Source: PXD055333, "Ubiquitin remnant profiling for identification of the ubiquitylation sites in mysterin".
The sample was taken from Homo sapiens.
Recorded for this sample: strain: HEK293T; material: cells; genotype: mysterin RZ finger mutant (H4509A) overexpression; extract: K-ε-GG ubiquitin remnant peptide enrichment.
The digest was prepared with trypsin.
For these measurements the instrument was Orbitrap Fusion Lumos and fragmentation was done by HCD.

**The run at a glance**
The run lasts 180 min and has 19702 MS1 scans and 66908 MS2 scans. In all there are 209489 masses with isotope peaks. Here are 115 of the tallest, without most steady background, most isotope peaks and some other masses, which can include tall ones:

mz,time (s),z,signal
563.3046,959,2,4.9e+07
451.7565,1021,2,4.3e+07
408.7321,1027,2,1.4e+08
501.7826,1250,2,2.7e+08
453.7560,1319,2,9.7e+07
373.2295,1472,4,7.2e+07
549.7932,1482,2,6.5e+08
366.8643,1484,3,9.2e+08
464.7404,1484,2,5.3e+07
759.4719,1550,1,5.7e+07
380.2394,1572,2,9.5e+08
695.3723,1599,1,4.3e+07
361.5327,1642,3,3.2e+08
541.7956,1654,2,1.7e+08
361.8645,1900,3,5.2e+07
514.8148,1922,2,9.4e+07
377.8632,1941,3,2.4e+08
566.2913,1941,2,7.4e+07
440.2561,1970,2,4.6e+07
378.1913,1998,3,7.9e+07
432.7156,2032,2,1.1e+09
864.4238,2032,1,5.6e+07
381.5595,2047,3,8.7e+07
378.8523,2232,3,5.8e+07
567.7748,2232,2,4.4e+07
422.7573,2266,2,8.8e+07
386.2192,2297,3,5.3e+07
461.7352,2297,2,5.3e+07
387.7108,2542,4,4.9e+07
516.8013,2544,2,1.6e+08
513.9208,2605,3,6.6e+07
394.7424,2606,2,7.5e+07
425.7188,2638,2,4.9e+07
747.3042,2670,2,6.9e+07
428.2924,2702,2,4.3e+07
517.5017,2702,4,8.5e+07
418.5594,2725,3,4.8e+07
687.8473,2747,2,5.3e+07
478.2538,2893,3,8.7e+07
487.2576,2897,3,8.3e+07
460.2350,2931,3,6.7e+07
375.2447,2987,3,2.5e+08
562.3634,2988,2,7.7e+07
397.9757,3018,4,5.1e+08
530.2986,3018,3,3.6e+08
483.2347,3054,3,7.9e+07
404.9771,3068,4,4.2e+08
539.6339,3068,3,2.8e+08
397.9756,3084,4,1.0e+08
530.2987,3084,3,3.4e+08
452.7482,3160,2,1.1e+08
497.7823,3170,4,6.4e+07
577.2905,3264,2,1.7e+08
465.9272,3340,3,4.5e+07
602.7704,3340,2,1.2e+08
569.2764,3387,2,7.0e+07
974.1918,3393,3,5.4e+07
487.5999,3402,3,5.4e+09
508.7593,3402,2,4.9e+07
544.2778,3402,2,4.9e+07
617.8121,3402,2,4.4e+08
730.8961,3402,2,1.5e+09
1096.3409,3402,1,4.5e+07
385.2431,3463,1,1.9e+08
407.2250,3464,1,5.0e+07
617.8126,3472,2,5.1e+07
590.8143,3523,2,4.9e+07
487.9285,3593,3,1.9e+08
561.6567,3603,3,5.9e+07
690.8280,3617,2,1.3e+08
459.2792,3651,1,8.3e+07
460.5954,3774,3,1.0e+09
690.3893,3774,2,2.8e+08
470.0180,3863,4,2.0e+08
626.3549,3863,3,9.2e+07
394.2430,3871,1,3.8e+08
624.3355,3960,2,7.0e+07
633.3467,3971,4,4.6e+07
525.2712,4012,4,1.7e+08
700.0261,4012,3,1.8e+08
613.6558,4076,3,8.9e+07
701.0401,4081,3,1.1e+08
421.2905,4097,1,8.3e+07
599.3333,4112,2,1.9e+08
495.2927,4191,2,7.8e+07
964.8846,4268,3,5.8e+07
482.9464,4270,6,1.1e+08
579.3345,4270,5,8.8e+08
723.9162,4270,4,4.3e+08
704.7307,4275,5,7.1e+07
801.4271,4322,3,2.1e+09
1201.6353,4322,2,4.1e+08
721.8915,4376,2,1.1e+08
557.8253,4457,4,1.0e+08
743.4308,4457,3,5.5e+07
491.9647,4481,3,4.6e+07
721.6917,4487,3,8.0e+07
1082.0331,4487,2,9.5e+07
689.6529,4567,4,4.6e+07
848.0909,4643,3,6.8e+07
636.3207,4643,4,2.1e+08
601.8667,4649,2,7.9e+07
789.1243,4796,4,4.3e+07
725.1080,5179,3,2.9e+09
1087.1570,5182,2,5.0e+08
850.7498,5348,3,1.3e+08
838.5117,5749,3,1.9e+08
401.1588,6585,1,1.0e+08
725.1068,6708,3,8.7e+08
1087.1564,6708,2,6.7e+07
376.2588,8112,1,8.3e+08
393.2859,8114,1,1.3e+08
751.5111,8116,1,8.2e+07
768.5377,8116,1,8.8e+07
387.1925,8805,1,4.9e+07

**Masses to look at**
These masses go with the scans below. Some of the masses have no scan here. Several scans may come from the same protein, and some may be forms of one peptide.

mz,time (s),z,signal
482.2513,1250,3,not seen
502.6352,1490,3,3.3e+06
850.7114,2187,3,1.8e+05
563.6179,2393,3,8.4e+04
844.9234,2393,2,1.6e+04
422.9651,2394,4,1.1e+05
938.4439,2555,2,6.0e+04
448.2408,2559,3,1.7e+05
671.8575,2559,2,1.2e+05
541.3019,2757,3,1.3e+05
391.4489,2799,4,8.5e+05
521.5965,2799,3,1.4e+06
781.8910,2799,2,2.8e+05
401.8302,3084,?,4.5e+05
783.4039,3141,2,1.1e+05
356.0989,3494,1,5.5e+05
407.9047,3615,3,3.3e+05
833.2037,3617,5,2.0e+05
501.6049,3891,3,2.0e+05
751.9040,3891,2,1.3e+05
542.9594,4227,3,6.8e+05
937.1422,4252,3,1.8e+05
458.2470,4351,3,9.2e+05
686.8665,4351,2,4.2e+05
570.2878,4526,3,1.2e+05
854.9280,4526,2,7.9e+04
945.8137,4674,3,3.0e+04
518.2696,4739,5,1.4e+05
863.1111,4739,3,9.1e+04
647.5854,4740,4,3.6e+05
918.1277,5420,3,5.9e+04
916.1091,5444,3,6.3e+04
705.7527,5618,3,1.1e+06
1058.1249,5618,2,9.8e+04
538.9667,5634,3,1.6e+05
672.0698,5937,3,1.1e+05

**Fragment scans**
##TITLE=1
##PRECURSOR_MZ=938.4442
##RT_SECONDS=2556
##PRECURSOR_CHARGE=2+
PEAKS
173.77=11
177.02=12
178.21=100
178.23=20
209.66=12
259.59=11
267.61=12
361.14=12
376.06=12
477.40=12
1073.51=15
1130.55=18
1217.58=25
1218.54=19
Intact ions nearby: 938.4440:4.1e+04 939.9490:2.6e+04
Matched peaks:
- 1073.51: y9
- 1130.55: y10
- 1217.58: y11
Best match: MAAAGGTVSGPSSAC[Carbamidomethyl]K[GG]PGR - 0.60 / another sequence or form - 0.40
From: E3 ubiquitin-protein ligase HECTD1 (HECTD1, Q9ULT8), if the peptide is right

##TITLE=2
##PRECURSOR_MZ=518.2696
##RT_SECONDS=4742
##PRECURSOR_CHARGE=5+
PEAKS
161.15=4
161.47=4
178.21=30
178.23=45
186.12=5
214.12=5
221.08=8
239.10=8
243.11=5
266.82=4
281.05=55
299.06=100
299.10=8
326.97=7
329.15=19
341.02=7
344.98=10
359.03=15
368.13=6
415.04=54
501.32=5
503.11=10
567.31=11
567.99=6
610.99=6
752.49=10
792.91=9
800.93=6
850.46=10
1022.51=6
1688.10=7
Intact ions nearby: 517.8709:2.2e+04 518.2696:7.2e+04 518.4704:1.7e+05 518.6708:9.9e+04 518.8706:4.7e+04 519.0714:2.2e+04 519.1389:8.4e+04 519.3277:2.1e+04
Matched peaks:
- 752.49: y5
- 800.93: y12^2
- 850.46: y13^2
- 567.31: y13^3
- 610.99: y14^3
- 214.12: b2
- 329.15: b3
- 186.12: a2
Best match: NVDLLSDMVQEHDEPILK[GG]HLK - 0.85 / another sequence or form - 0.15
From: Nucleosome assembly protein 1-like 1 (NAP1L1, P55209)

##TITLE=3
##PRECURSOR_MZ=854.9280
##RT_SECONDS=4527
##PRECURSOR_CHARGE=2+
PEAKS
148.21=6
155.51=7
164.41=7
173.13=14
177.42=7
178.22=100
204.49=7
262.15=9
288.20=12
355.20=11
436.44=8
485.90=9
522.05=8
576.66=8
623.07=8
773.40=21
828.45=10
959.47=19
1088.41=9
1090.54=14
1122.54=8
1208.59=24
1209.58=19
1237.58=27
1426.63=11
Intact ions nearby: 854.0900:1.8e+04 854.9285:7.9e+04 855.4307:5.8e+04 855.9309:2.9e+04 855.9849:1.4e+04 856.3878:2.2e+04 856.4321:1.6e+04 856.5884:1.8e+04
Matched peaks:
- 262.15: y2
- 773.40: y6
- 959.47: y7
- 1237.58: y9
- 1090.54: b10
- 355.20: b4-H2O
- 173.13: a2
Best match: SLTAVFMWPGK[GG]DSR - 0.90
From: Equilibrative nucleoside transporter 1 (SLC29A1, Q99808)

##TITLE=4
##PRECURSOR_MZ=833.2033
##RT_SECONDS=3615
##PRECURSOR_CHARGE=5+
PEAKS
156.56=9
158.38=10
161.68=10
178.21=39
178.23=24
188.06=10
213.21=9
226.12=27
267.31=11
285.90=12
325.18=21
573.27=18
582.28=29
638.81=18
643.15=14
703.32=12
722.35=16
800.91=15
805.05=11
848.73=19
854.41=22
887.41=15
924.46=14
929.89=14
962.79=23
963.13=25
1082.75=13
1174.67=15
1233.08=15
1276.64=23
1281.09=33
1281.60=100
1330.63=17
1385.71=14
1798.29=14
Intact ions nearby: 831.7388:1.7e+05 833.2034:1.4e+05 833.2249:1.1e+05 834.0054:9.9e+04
Matched peaks:
- 924.46: y7
- 1281.09: y23^2
- 854.41: y23^3
- 1330.63: y24^2
- 887.41: y24^3
- 582.28: b11^2
- 1276.64: b12
- 638.81: b12^2
- 800.91: b15^2
- 573.27: b11-H2O^2
- 226.12: internal-PAG
- 325.18: internal-PQV
- 1281.60: y23^2+i
Best match: SDVTHHAVTSQLPQVPAGAGSRPIGEQEEEEYETK[GG]GGR via the M+1 peak - 0.60 / another sequence or form - 0.40
From: E3 ubiquitin-protein ligase HECTD1 (HECTD1, Q9ULT8), if the peptide is right

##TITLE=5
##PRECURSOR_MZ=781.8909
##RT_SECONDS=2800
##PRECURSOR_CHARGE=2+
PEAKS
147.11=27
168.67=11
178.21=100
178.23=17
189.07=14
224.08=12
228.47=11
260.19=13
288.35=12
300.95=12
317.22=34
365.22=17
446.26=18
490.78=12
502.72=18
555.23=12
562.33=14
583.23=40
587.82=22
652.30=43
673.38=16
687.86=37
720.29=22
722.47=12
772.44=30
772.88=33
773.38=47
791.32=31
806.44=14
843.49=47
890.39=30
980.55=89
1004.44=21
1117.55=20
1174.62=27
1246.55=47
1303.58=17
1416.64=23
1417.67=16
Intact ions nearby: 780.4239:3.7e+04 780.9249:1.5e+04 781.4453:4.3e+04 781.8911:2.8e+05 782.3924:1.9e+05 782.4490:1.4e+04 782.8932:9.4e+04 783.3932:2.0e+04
Matched peaks:
- 147.11: y1
- 260.19: y2
- 317.22: y3
- 446.26: y4
- 673.38: y6
- 772.44: y7
- 843.49: y8
- 980.55: y9
- 490.78: y9^2
- 1174.62: y11
- 587.82: y11^2
- 687.86: y13^2
- 189.07: b2
- 583.23: b6
- 720.29: b7
- 791.32: b8
- 890.39: b9
- 1004.44: b10
- 502.72: b10^2
- 1246.55: b12
- 1303.58: b13
- 652.30: b13^2
- 1416.64: b14
- 555.23: a6
- 772.88: prec-H2O^2
- 773.38: prec-NH3^2
Best match: GMAEGHHAVNIEGLK - 0.99
From: KN motif and ankyrin repeat domain-containing protein 1 (KANK1, Q14678)

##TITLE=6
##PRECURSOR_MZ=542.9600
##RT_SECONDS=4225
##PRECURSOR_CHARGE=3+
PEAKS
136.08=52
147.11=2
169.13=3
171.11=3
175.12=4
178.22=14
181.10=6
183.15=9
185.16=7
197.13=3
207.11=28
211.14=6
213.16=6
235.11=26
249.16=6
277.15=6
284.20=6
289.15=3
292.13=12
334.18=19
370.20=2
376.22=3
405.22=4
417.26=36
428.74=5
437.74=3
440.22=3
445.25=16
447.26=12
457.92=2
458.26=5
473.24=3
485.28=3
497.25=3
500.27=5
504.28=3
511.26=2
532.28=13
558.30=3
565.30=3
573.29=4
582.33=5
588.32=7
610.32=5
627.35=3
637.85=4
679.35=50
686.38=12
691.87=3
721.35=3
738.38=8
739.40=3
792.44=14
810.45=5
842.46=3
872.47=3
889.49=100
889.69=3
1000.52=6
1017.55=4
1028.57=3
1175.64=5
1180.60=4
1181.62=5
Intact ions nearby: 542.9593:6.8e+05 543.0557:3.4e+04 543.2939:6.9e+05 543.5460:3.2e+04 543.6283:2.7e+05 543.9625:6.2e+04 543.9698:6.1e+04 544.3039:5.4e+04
Matched peaks:
- 175.12: y1
- 417.26: y2
- 532.28: y3
- 679.35: y4
- 792.44: y5
- 889.49: y6
- 445.25: y6^2
- 1017.55: y7
- 1180.60: y8
- 235.11: b2
- 334.18: b3
- 447.26: b4
- 610.32: b5
- 738.38: b6
- 1000.52: y7-NH3
- 500.27: y7-H2O^2
- 721.35: b6-NH3
- 207.11: a2
- 582.33: a5
- 171.11: internal-AV
- 183.15: internal-PL-CO
- 185.16: internal-VL-CO
- 211.14: internal-PL
- 213.16: internal-VL
- 249.16: internal-LY-CO
- 277.15: internal-LY
- 284.20: internal-AVL
- 292.13: internal-YQ
- 376.22: internal-VLY
- 405.22: internal-LYQ
- 504.28: internal-VLYQ
- 136.08: immonium Y
- 1181.62: y8+i
Best match: YAVLYQPLFDK[GG]R - 0.99
From: Nucleosome assembly protein 1-like 1 (NAP1L1, P55209)

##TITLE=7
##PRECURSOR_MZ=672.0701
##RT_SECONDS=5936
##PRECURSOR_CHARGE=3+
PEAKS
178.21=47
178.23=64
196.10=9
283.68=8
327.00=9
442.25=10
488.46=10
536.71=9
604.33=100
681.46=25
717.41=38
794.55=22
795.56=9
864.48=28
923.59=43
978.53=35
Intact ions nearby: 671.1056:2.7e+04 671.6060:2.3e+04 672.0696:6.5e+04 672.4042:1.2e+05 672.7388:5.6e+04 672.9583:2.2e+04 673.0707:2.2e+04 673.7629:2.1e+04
Matched peaks:
- 604.33: y6
- 717.41: y7
- 864.48: y8
- 978.53: y9
- 681.46: b5
- 794.55: b6
- 923.59: b7
Best match: LK[GG]LVLLELNFLPTTGTK - 0.90
From: 26S proteasome non-ATPase regulatory subunit 8 (PSMD8, P48556)

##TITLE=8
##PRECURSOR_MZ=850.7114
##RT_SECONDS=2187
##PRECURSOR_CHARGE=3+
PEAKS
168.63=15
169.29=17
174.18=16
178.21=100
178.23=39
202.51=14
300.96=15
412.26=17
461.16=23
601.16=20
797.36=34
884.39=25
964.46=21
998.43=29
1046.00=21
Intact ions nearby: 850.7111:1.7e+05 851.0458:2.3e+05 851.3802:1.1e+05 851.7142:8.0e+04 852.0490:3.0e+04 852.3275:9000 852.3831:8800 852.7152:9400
Matched peaks:
- 797.36: y8
- 884.39: y9
- 998.43: y10
- 461.16: b5
Best match: SSGNDPK[GG]YSTTTAQNSSSSSSQSK - 0.60 / another sequence or form - 0.40
From: DNA-dependent metalloprotease SPRTN (SPRTN, Q9H040), if the peptide is right

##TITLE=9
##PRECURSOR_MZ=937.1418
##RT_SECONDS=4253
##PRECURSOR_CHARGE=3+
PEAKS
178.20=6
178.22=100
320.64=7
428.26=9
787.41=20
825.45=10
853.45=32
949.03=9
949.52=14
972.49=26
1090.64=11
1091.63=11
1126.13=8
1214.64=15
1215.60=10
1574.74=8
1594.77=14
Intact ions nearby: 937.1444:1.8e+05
Matched peaks:
- 428.26: y4
- 787.41: y7
- 972.49: y9
- 1214.64: y10
- 853.45: b9
- 1594.77: b16
- 825.45: a9
Best match: RTEGVGPGVPGEVEMVK[GG]GQPFDVGPR via the M+1 peak - 0.60 / another sequence or form - 0.40
From: Mitogen-activated protein kinase 3 (MAPK3, P27361), if the peptide is right

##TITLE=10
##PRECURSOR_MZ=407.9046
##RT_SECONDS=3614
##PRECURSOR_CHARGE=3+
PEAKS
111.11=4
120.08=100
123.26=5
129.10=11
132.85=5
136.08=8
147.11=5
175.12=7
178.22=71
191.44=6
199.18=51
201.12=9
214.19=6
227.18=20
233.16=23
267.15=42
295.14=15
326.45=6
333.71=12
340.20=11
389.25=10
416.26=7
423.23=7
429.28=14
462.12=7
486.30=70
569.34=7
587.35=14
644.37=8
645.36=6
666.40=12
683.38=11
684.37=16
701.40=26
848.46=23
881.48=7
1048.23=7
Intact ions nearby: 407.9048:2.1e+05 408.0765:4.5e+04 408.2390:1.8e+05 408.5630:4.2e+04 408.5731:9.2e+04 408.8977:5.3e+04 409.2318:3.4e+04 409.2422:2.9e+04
Matched peaks:
- 147.11: y1
- 389.25: y2
- 486.30: y3
- 587.35: y4
- 701.40: y5
- 848.46: y6
- 227.18: b2
- 129.10: y1-H2O
- 569.34: y4-H2O
- 683.38: y5-H2O
- 684.37: y5-NH3
- 199.18: a2
- 267.15: internal-FF-CO
- 295.14: internal-FF
- 340.20: internal-PK[GG]
- 120.08: immonium F
Best match: ILFFNTPK[GG]K - 0.99
From: 26S proteasome non-ATPase regulatory subunit 8 (PSMD8, P48556)

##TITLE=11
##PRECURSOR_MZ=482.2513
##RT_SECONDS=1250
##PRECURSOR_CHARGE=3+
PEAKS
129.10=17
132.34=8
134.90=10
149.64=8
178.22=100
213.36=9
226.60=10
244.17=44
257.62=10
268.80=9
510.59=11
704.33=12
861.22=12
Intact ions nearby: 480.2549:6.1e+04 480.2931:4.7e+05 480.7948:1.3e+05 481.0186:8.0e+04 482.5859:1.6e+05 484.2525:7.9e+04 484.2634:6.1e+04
Matched peaks:
- 244.17: y2
- 704.33: y7
- 129.10: y1-H2O
Best match: K[GG]EQIKSSGNDPK - 0.35 / KEQIK[GG]SSGNDPK - 0.25 / another sequence or form - 0.40
From: DNA-dependent metalloprotease SPRTN (SPRTN, Q9H040), if the peptide is right

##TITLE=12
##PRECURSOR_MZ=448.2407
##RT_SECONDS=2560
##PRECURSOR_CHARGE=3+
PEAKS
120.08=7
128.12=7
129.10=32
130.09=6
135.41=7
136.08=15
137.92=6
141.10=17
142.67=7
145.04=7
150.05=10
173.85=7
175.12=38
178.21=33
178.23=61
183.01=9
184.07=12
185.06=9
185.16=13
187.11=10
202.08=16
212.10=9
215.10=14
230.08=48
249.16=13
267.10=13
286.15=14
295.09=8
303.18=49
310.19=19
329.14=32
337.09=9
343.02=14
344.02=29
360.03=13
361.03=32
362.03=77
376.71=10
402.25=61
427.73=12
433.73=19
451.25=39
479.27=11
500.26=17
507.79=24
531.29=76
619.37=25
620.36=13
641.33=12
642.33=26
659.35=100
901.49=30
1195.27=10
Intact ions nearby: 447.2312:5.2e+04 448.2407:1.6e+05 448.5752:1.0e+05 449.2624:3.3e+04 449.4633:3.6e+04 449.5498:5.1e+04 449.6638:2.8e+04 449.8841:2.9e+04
Matched peaks:
- 175.12: y1
- 303.18: y2
- 402.25: y3
- 531.29: y4
- 659.35: y5
- 901.49: y6
- 451.25: y6^2
- 507.79: y7^2
- 230.08: b2
- 329.14: b3
- 286.15: y2-NH3
- 641.33: y5-H2O
- 642.33: y5-NH3
- 202.08: a2
- 187.11: internal-DV-CO
- 215.10: internal-DV
Best match: NDVLK[GG]QEVQR - 0.99
From: Sedoheptulokinase (SHPK, Q9UHJ6)

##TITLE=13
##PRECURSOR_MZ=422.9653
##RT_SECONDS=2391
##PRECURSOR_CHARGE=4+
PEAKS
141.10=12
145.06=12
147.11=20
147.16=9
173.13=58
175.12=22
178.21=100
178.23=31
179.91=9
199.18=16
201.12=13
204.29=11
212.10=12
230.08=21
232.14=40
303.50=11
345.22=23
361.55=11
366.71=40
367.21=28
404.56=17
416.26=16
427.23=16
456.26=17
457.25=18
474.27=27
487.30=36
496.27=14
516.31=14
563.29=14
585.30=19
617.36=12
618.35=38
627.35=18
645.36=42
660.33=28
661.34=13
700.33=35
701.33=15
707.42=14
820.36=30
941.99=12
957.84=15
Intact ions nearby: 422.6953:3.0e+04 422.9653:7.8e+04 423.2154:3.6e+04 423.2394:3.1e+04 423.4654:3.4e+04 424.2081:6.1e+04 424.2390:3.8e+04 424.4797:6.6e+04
Matched peaks:
- 175.12: y1
- 232.14: y2
- 345.22: y3
- 474.27: y4
- 660.33: y6
- 820.36: y7
- 427.23: b4
- 627.35: b6
- 456.26: y4-H2O
- 457.25: y4-NH3
- 585.30: y5-H2O
Best match: KSPNLSK[GG]C[Carbamidomethyl]GEELGR - 0.90 / K[GG]SPNLSKC[Carbamidomethyl]GEELGR - 0.05
From: 26S proteasome non-ATPase regulatory subunit 8 (PSMD8, P48556)

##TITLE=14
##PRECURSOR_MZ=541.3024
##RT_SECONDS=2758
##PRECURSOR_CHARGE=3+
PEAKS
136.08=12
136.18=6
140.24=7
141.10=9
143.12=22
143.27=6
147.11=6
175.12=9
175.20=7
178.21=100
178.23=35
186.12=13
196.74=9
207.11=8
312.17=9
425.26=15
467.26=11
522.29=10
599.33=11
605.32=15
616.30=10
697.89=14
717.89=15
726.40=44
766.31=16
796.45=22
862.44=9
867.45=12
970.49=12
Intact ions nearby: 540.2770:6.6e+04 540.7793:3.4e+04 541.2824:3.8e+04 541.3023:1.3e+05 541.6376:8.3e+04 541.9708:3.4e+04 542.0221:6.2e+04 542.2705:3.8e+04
Matched peaks:
- 175.12: y1
- 312.17: y2
- 425.26: y3
- 796.45: y7
- 467.26: y8^2
- 605.32: y10^2
- 726.40: y11^2
- 522.29: y12^3
- 599.33: b10^2
- 717.89: y11-NH3^2
- 143.12: a2
- 136.08: immonium Y
Best match: GLK[GG]YIHSANVLHR - 0.99
From: Mitogen-activated protein kinase 3 (MAPK3, P27361) (or a close relative)

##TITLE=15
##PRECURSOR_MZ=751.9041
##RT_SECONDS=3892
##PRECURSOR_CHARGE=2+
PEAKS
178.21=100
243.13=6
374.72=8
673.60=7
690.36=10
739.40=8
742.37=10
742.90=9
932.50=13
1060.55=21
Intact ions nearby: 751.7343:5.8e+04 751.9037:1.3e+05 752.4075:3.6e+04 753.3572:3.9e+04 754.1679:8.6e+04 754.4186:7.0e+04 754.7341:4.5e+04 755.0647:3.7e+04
Matched peaks:
- 690.36: y6
- 932.50: y7
- 1060.55: y8
- 243.13: b2
- 742.90: prec-H2O^2
Best match: ELTVQK[GG]AEALMR - 0.90
From: Protein cholesin (CHLSN, Q9BRJ6)

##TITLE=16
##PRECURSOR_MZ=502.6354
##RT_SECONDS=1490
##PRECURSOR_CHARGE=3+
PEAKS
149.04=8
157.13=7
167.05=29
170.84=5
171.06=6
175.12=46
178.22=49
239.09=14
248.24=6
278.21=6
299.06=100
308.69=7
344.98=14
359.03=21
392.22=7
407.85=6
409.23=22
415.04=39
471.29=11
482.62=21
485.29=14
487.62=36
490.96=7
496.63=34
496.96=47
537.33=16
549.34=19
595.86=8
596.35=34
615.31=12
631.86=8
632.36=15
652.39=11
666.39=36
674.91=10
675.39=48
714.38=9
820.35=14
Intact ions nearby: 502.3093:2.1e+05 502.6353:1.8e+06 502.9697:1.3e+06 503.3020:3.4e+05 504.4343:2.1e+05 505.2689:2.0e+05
Matched peaks: no assignments
Best match: no reliable match

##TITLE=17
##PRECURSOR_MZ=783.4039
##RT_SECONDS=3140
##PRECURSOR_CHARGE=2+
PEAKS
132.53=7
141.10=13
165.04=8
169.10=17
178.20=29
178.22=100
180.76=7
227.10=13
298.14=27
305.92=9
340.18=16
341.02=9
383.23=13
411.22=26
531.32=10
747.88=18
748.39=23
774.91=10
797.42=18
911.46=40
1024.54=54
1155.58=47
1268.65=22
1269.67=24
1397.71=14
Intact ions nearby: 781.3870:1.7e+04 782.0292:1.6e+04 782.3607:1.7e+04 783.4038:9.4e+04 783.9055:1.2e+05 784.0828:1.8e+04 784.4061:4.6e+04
Matched peaks:
- 797.42: y6
- 911.46: y7
- 1024.54: y8
- 1268.65: y10
- 1397.71: y11
- 747.88: y12^2
- 169.10: b2
- 298.14: b3
- 411.22: b4
- 1155.58: b10
- 141.10: a2
- 383.23: a4
- 227.10: internal-PE
- 340.18: internal-PEI
- 748.39: y12^2+i
Best match: APEIMLNSK[GG]GYTK - 0.50 / APEIMLNSKGYTK[GG] - 0.50
From: Mitogen-activated protein kinase 3 (MAPK3, P27361) (or a close relative)

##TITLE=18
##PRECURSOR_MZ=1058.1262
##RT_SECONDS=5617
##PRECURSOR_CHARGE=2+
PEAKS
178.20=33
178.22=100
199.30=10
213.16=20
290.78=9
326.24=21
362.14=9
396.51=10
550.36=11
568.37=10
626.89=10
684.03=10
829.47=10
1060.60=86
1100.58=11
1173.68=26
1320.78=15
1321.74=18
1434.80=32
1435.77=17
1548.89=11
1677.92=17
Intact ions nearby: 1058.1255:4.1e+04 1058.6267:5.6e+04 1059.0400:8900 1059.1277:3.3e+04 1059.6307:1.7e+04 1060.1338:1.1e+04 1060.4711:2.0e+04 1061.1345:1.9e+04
Matched peaks:
- 1060.60: y9
- 1173.68: y10
- 1434.80: y12
- 213.16: b2
- 326.24: b3
- 568.37: b5
- 550.36: b5-H2O
Best match: LVLLELNFLPTTGTK[GG]LTK - 0.85 / another sequence or form - 0.15
From: 26S proteasome non-ATPase regulatory subunit 8 (PSMD8, P48556)

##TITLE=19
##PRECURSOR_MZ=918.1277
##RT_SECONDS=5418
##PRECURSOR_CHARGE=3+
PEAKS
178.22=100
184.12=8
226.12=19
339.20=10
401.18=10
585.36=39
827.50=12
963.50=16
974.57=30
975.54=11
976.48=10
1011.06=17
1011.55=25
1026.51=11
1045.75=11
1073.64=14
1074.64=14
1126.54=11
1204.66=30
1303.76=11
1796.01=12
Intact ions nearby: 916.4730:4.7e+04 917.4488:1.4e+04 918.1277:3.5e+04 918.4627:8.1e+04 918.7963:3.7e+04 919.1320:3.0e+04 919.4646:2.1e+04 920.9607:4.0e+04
Matched peaks:
- 585.36: y5
- 827.50: y6
- 974.57: y7
- 1073.64: y8
- 1204.66: y9
- 1303.76: y10
- 1011.06: y16^2
- 401.18: b5
- 339.20: internal-PQI
- 1074.64: y8+i
Best match: GGTNAEMAPQIDYTVMVFK[GG]PIVEK - 0.90
From: RNA 3'-terminal phosphate cyclase (RTCA, O00442)

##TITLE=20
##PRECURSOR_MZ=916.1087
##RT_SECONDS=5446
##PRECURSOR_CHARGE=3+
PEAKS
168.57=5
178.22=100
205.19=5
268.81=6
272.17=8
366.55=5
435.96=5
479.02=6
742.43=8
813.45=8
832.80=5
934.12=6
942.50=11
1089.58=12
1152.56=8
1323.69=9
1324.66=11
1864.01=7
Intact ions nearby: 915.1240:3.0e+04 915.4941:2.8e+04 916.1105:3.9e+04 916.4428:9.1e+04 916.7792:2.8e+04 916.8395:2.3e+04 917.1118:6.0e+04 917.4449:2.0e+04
Matched peaks:
- 272.17: y2
- 742.43: y5
- 813.45: y6
- 942.50: y7
- 1089.58: y8
- 1323.69: y10
Best match: GGESIFGQLYGDQASFFEAEK[GG]VPR - 0.90
From: Peptidyl-prolyl cis-trans isomerase-like 4 (PPIL4, Q8WUA2)

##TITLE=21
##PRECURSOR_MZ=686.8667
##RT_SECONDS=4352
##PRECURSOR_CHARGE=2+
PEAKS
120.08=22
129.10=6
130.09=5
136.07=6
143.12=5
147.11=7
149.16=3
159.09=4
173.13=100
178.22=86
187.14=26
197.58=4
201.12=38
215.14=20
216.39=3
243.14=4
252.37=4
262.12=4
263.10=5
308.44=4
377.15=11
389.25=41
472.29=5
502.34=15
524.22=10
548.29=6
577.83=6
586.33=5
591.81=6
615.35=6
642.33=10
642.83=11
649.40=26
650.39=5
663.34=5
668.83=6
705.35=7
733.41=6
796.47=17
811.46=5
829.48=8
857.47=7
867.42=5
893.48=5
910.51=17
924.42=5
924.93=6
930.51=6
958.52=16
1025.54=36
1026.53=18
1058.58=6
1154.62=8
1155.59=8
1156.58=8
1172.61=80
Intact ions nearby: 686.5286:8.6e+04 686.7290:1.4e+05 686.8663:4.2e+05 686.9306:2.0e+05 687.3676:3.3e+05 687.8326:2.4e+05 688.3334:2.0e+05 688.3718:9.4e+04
Matched peaks:
- 147.11: y1
- 389.25: y2
- 502.34: y3
- 649.40: y4
- 796.47: y5
- 910.51: y6
- 1025.54: y7
- 1172.61: y8
- 201.12: b2
- 129.10: y1-H2O
- 130.09: y1-NH3
- 893.48: y6-NH3
- 1155.59: y8-NH3
- 173.13: a2
- 262.12: internal-NF
- 263.10: internal-FD
- 377.15: internal-FDN
- 524.22: internal-FDNF
- 120.08: immonium F
Best match: TVFDNFFIK[GG]K - 0.99
From: DNA-dependent metalloprotease SPRTN (SPRTN, Q9H040)

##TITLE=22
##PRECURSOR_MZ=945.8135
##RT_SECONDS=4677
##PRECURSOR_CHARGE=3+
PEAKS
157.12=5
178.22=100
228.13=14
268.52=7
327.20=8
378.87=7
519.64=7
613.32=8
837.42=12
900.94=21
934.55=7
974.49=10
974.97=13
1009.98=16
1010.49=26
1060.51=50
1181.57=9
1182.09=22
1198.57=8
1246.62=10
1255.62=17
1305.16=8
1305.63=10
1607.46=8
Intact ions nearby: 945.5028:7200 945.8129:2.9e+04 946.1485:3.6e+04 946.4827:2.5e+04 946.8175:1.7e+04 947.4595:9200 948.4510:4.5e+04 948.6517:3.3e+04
Matched peaks:
- 900.94: y16^2
- 974.49: y17^2
- 1009.98: y18^2
- 1060.51: y19^2
- 1181.57: y20^2
- 228.13: b2
- 327.20: b3
- 1246.62: y21-NH3^2
- 1010.49: y18^2+i
Best match: INVFK[GG]TAFSENEDDESRPAVALIR - 0.90
From: E3 ubiquitin-protein ligase HECTD1 (HECTD1, Q9ULT8)

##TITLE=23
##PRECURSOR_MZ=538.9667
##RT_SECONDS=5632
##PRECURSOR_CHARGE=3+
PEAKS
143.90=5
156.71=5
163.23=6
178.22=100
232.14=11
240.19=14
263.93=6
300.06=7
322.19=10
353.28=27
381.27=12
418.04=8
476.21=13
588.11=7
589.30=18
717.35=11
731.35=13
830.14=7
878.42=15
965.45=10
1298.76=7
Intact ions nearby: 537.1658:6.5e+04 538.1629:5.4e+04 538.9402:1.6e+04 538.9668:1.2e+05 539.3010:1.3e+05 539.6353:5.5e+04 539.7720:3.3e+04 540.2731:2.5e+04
Matched peaks: no assignments
Best match: unknown

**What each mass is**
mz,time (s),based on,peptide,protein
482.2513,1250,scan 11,K[GG]EQIKSSGNDPK (only a guess),"SPRTN, if the peptide is right"
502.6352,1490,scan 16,no label,-
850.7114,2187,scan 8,SSGNDPK[GG]YSTTTAQNSSSSSSQSK (uncertain),"SPRTN, if the peptide is right"
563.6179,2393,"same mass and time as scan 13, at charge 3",KSPNLSK[GG]C[Carbamidomethyl]GEELGR (site uncertain),PSMD8
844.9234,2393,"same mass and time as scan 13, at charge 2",KSPNLSK[GG]C[Carbamidomethyl]GEELGR (site uncertain),PSMD8
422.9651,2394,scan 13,KSPNLSK[GG]C[Carbamidomethyl]GEELGR (site uncertain),PSMD8
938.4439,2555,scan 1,MAAAGGTVSGPSSAC[Carbamidomethyl]K[GG]PGR (uncertain),"HECTD1, if the peptide is right"
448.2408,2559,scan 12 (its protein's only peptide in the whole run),NDVLK[GG]QEVQR,SHPK (rests on one peptide)
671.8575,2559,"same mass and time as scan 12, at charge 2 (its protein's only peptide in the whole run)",NDVLK[GG]QEVQR,SHPK (rests on one peptide)
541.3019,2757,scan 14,GLK[GG]YIHSANVLHR,MAPK3 (or a close relative)
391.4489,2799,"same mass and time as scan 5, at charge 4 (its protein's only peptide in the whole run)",GMAEGHHAVNIEGLK,KANK1 (rests on one peptide)
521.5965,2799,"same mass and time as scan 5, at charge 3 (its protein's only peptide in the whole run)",GMAEGHHAVNIEGLK,KANK1 (rests on one peptide)
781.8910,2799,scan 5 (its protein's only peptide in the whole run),GMAEGHHAVNIEGLK,KANK1 (rests on one peptide)
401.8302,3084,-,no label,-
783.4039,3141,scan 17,APEIMLNSK[GG]GYTK (site uncertain),MAPK3 (or a close relative)
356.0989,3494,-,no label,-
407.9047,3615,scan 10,ILFFNTPK[GG]K,PSMD8
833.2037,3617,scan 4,SDVTHHAVTSQLPQVPAGAGSRPIGEQEEEEYETK[GG]GGR via the M+1 peak (uncertain),"HECTD1, if the peptide is right"
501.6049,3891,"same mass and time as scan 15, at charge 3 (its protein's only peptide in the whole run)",ELTVQK[GG]AEALMR,CHLSN (rests on one peptide)
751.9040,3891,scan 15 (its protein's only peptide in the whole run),ELTVQK[GG]AEALMR,CHLSN (rests on one peptide)
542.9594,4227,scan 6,YAVLYQPLFDK[GG]R,NAP1L1
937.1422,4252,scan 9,RTEGVGPGVPGEVEMVK[GG]GQPFDVGPR via the M+1 peak (uncertain),"MAPK3, if the peptide is right"
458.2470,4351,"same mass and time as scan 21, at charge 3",TVFDNFFIK[GG]K,SPRTN
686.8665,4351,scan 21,TVFDNFFIK[GG]K,SPRTN
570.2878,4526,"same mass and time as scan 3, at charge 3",SLTAVFMWPGK[GG]DSR,SLC29A1
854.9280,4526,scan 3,SLTAVFMWPGK[GG]DSR,SLC29A1
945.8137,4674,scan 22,INVFK[GG]TAFSENEDDESRPAVALIR,HECTD1
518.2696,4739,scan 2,NVDLLSDMVQEHDEPILK[GG]HLK,NAP1L1
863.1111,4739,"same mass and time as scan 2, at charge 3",NVDLLSDMVQEHDEPILK[GG]HLK,NAP1L1
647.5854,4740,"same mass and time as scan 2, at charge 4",NVDLLSDMVQEHDEPILK[GG]HLK,NAP1L1
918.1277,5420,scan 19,GGTNAEMAPQIDYTVMVFK[GG]PIVEK,RTCA
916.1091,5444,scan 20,GGESIFGQLYGDQASFFEAEK[GG]VPR,PPIL4
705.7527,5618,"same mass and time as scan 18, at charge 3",LVLLELNFLPTTGTK[GG]LTK,PSMD8
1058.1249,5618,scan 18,LVLLELNFLPTTGTK[GG]LTK,PSMD8
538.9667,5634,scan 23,no label,-
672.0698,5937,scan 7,LK[GG]LVLLELNFLPTTGTK,PSMD8

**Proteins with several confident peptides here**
- Scans 2 and 6: 2 peptides of Nucleosome assembly protein 1-like 1 (NAP1L1, P55209). These scans cover residues 106-117 and 177-197 of its 391 residues.
- Scans 7, 10, 13 and 18: 4 peptides of 26S proteasome non-ATPase regulatory subunit 8 (PSMD8, P48556). These scans cover residues 105-138 and 290-298 of its 350 residues.
- Scans 14 and 17: 2 peptides of Mitogen-activated protein kinase 3 (MAPK3, P27361). These scans cover residues 153-165 and 212-224 of its 379 residues. Each could also come from a close relative. Scan 9 may belong here too.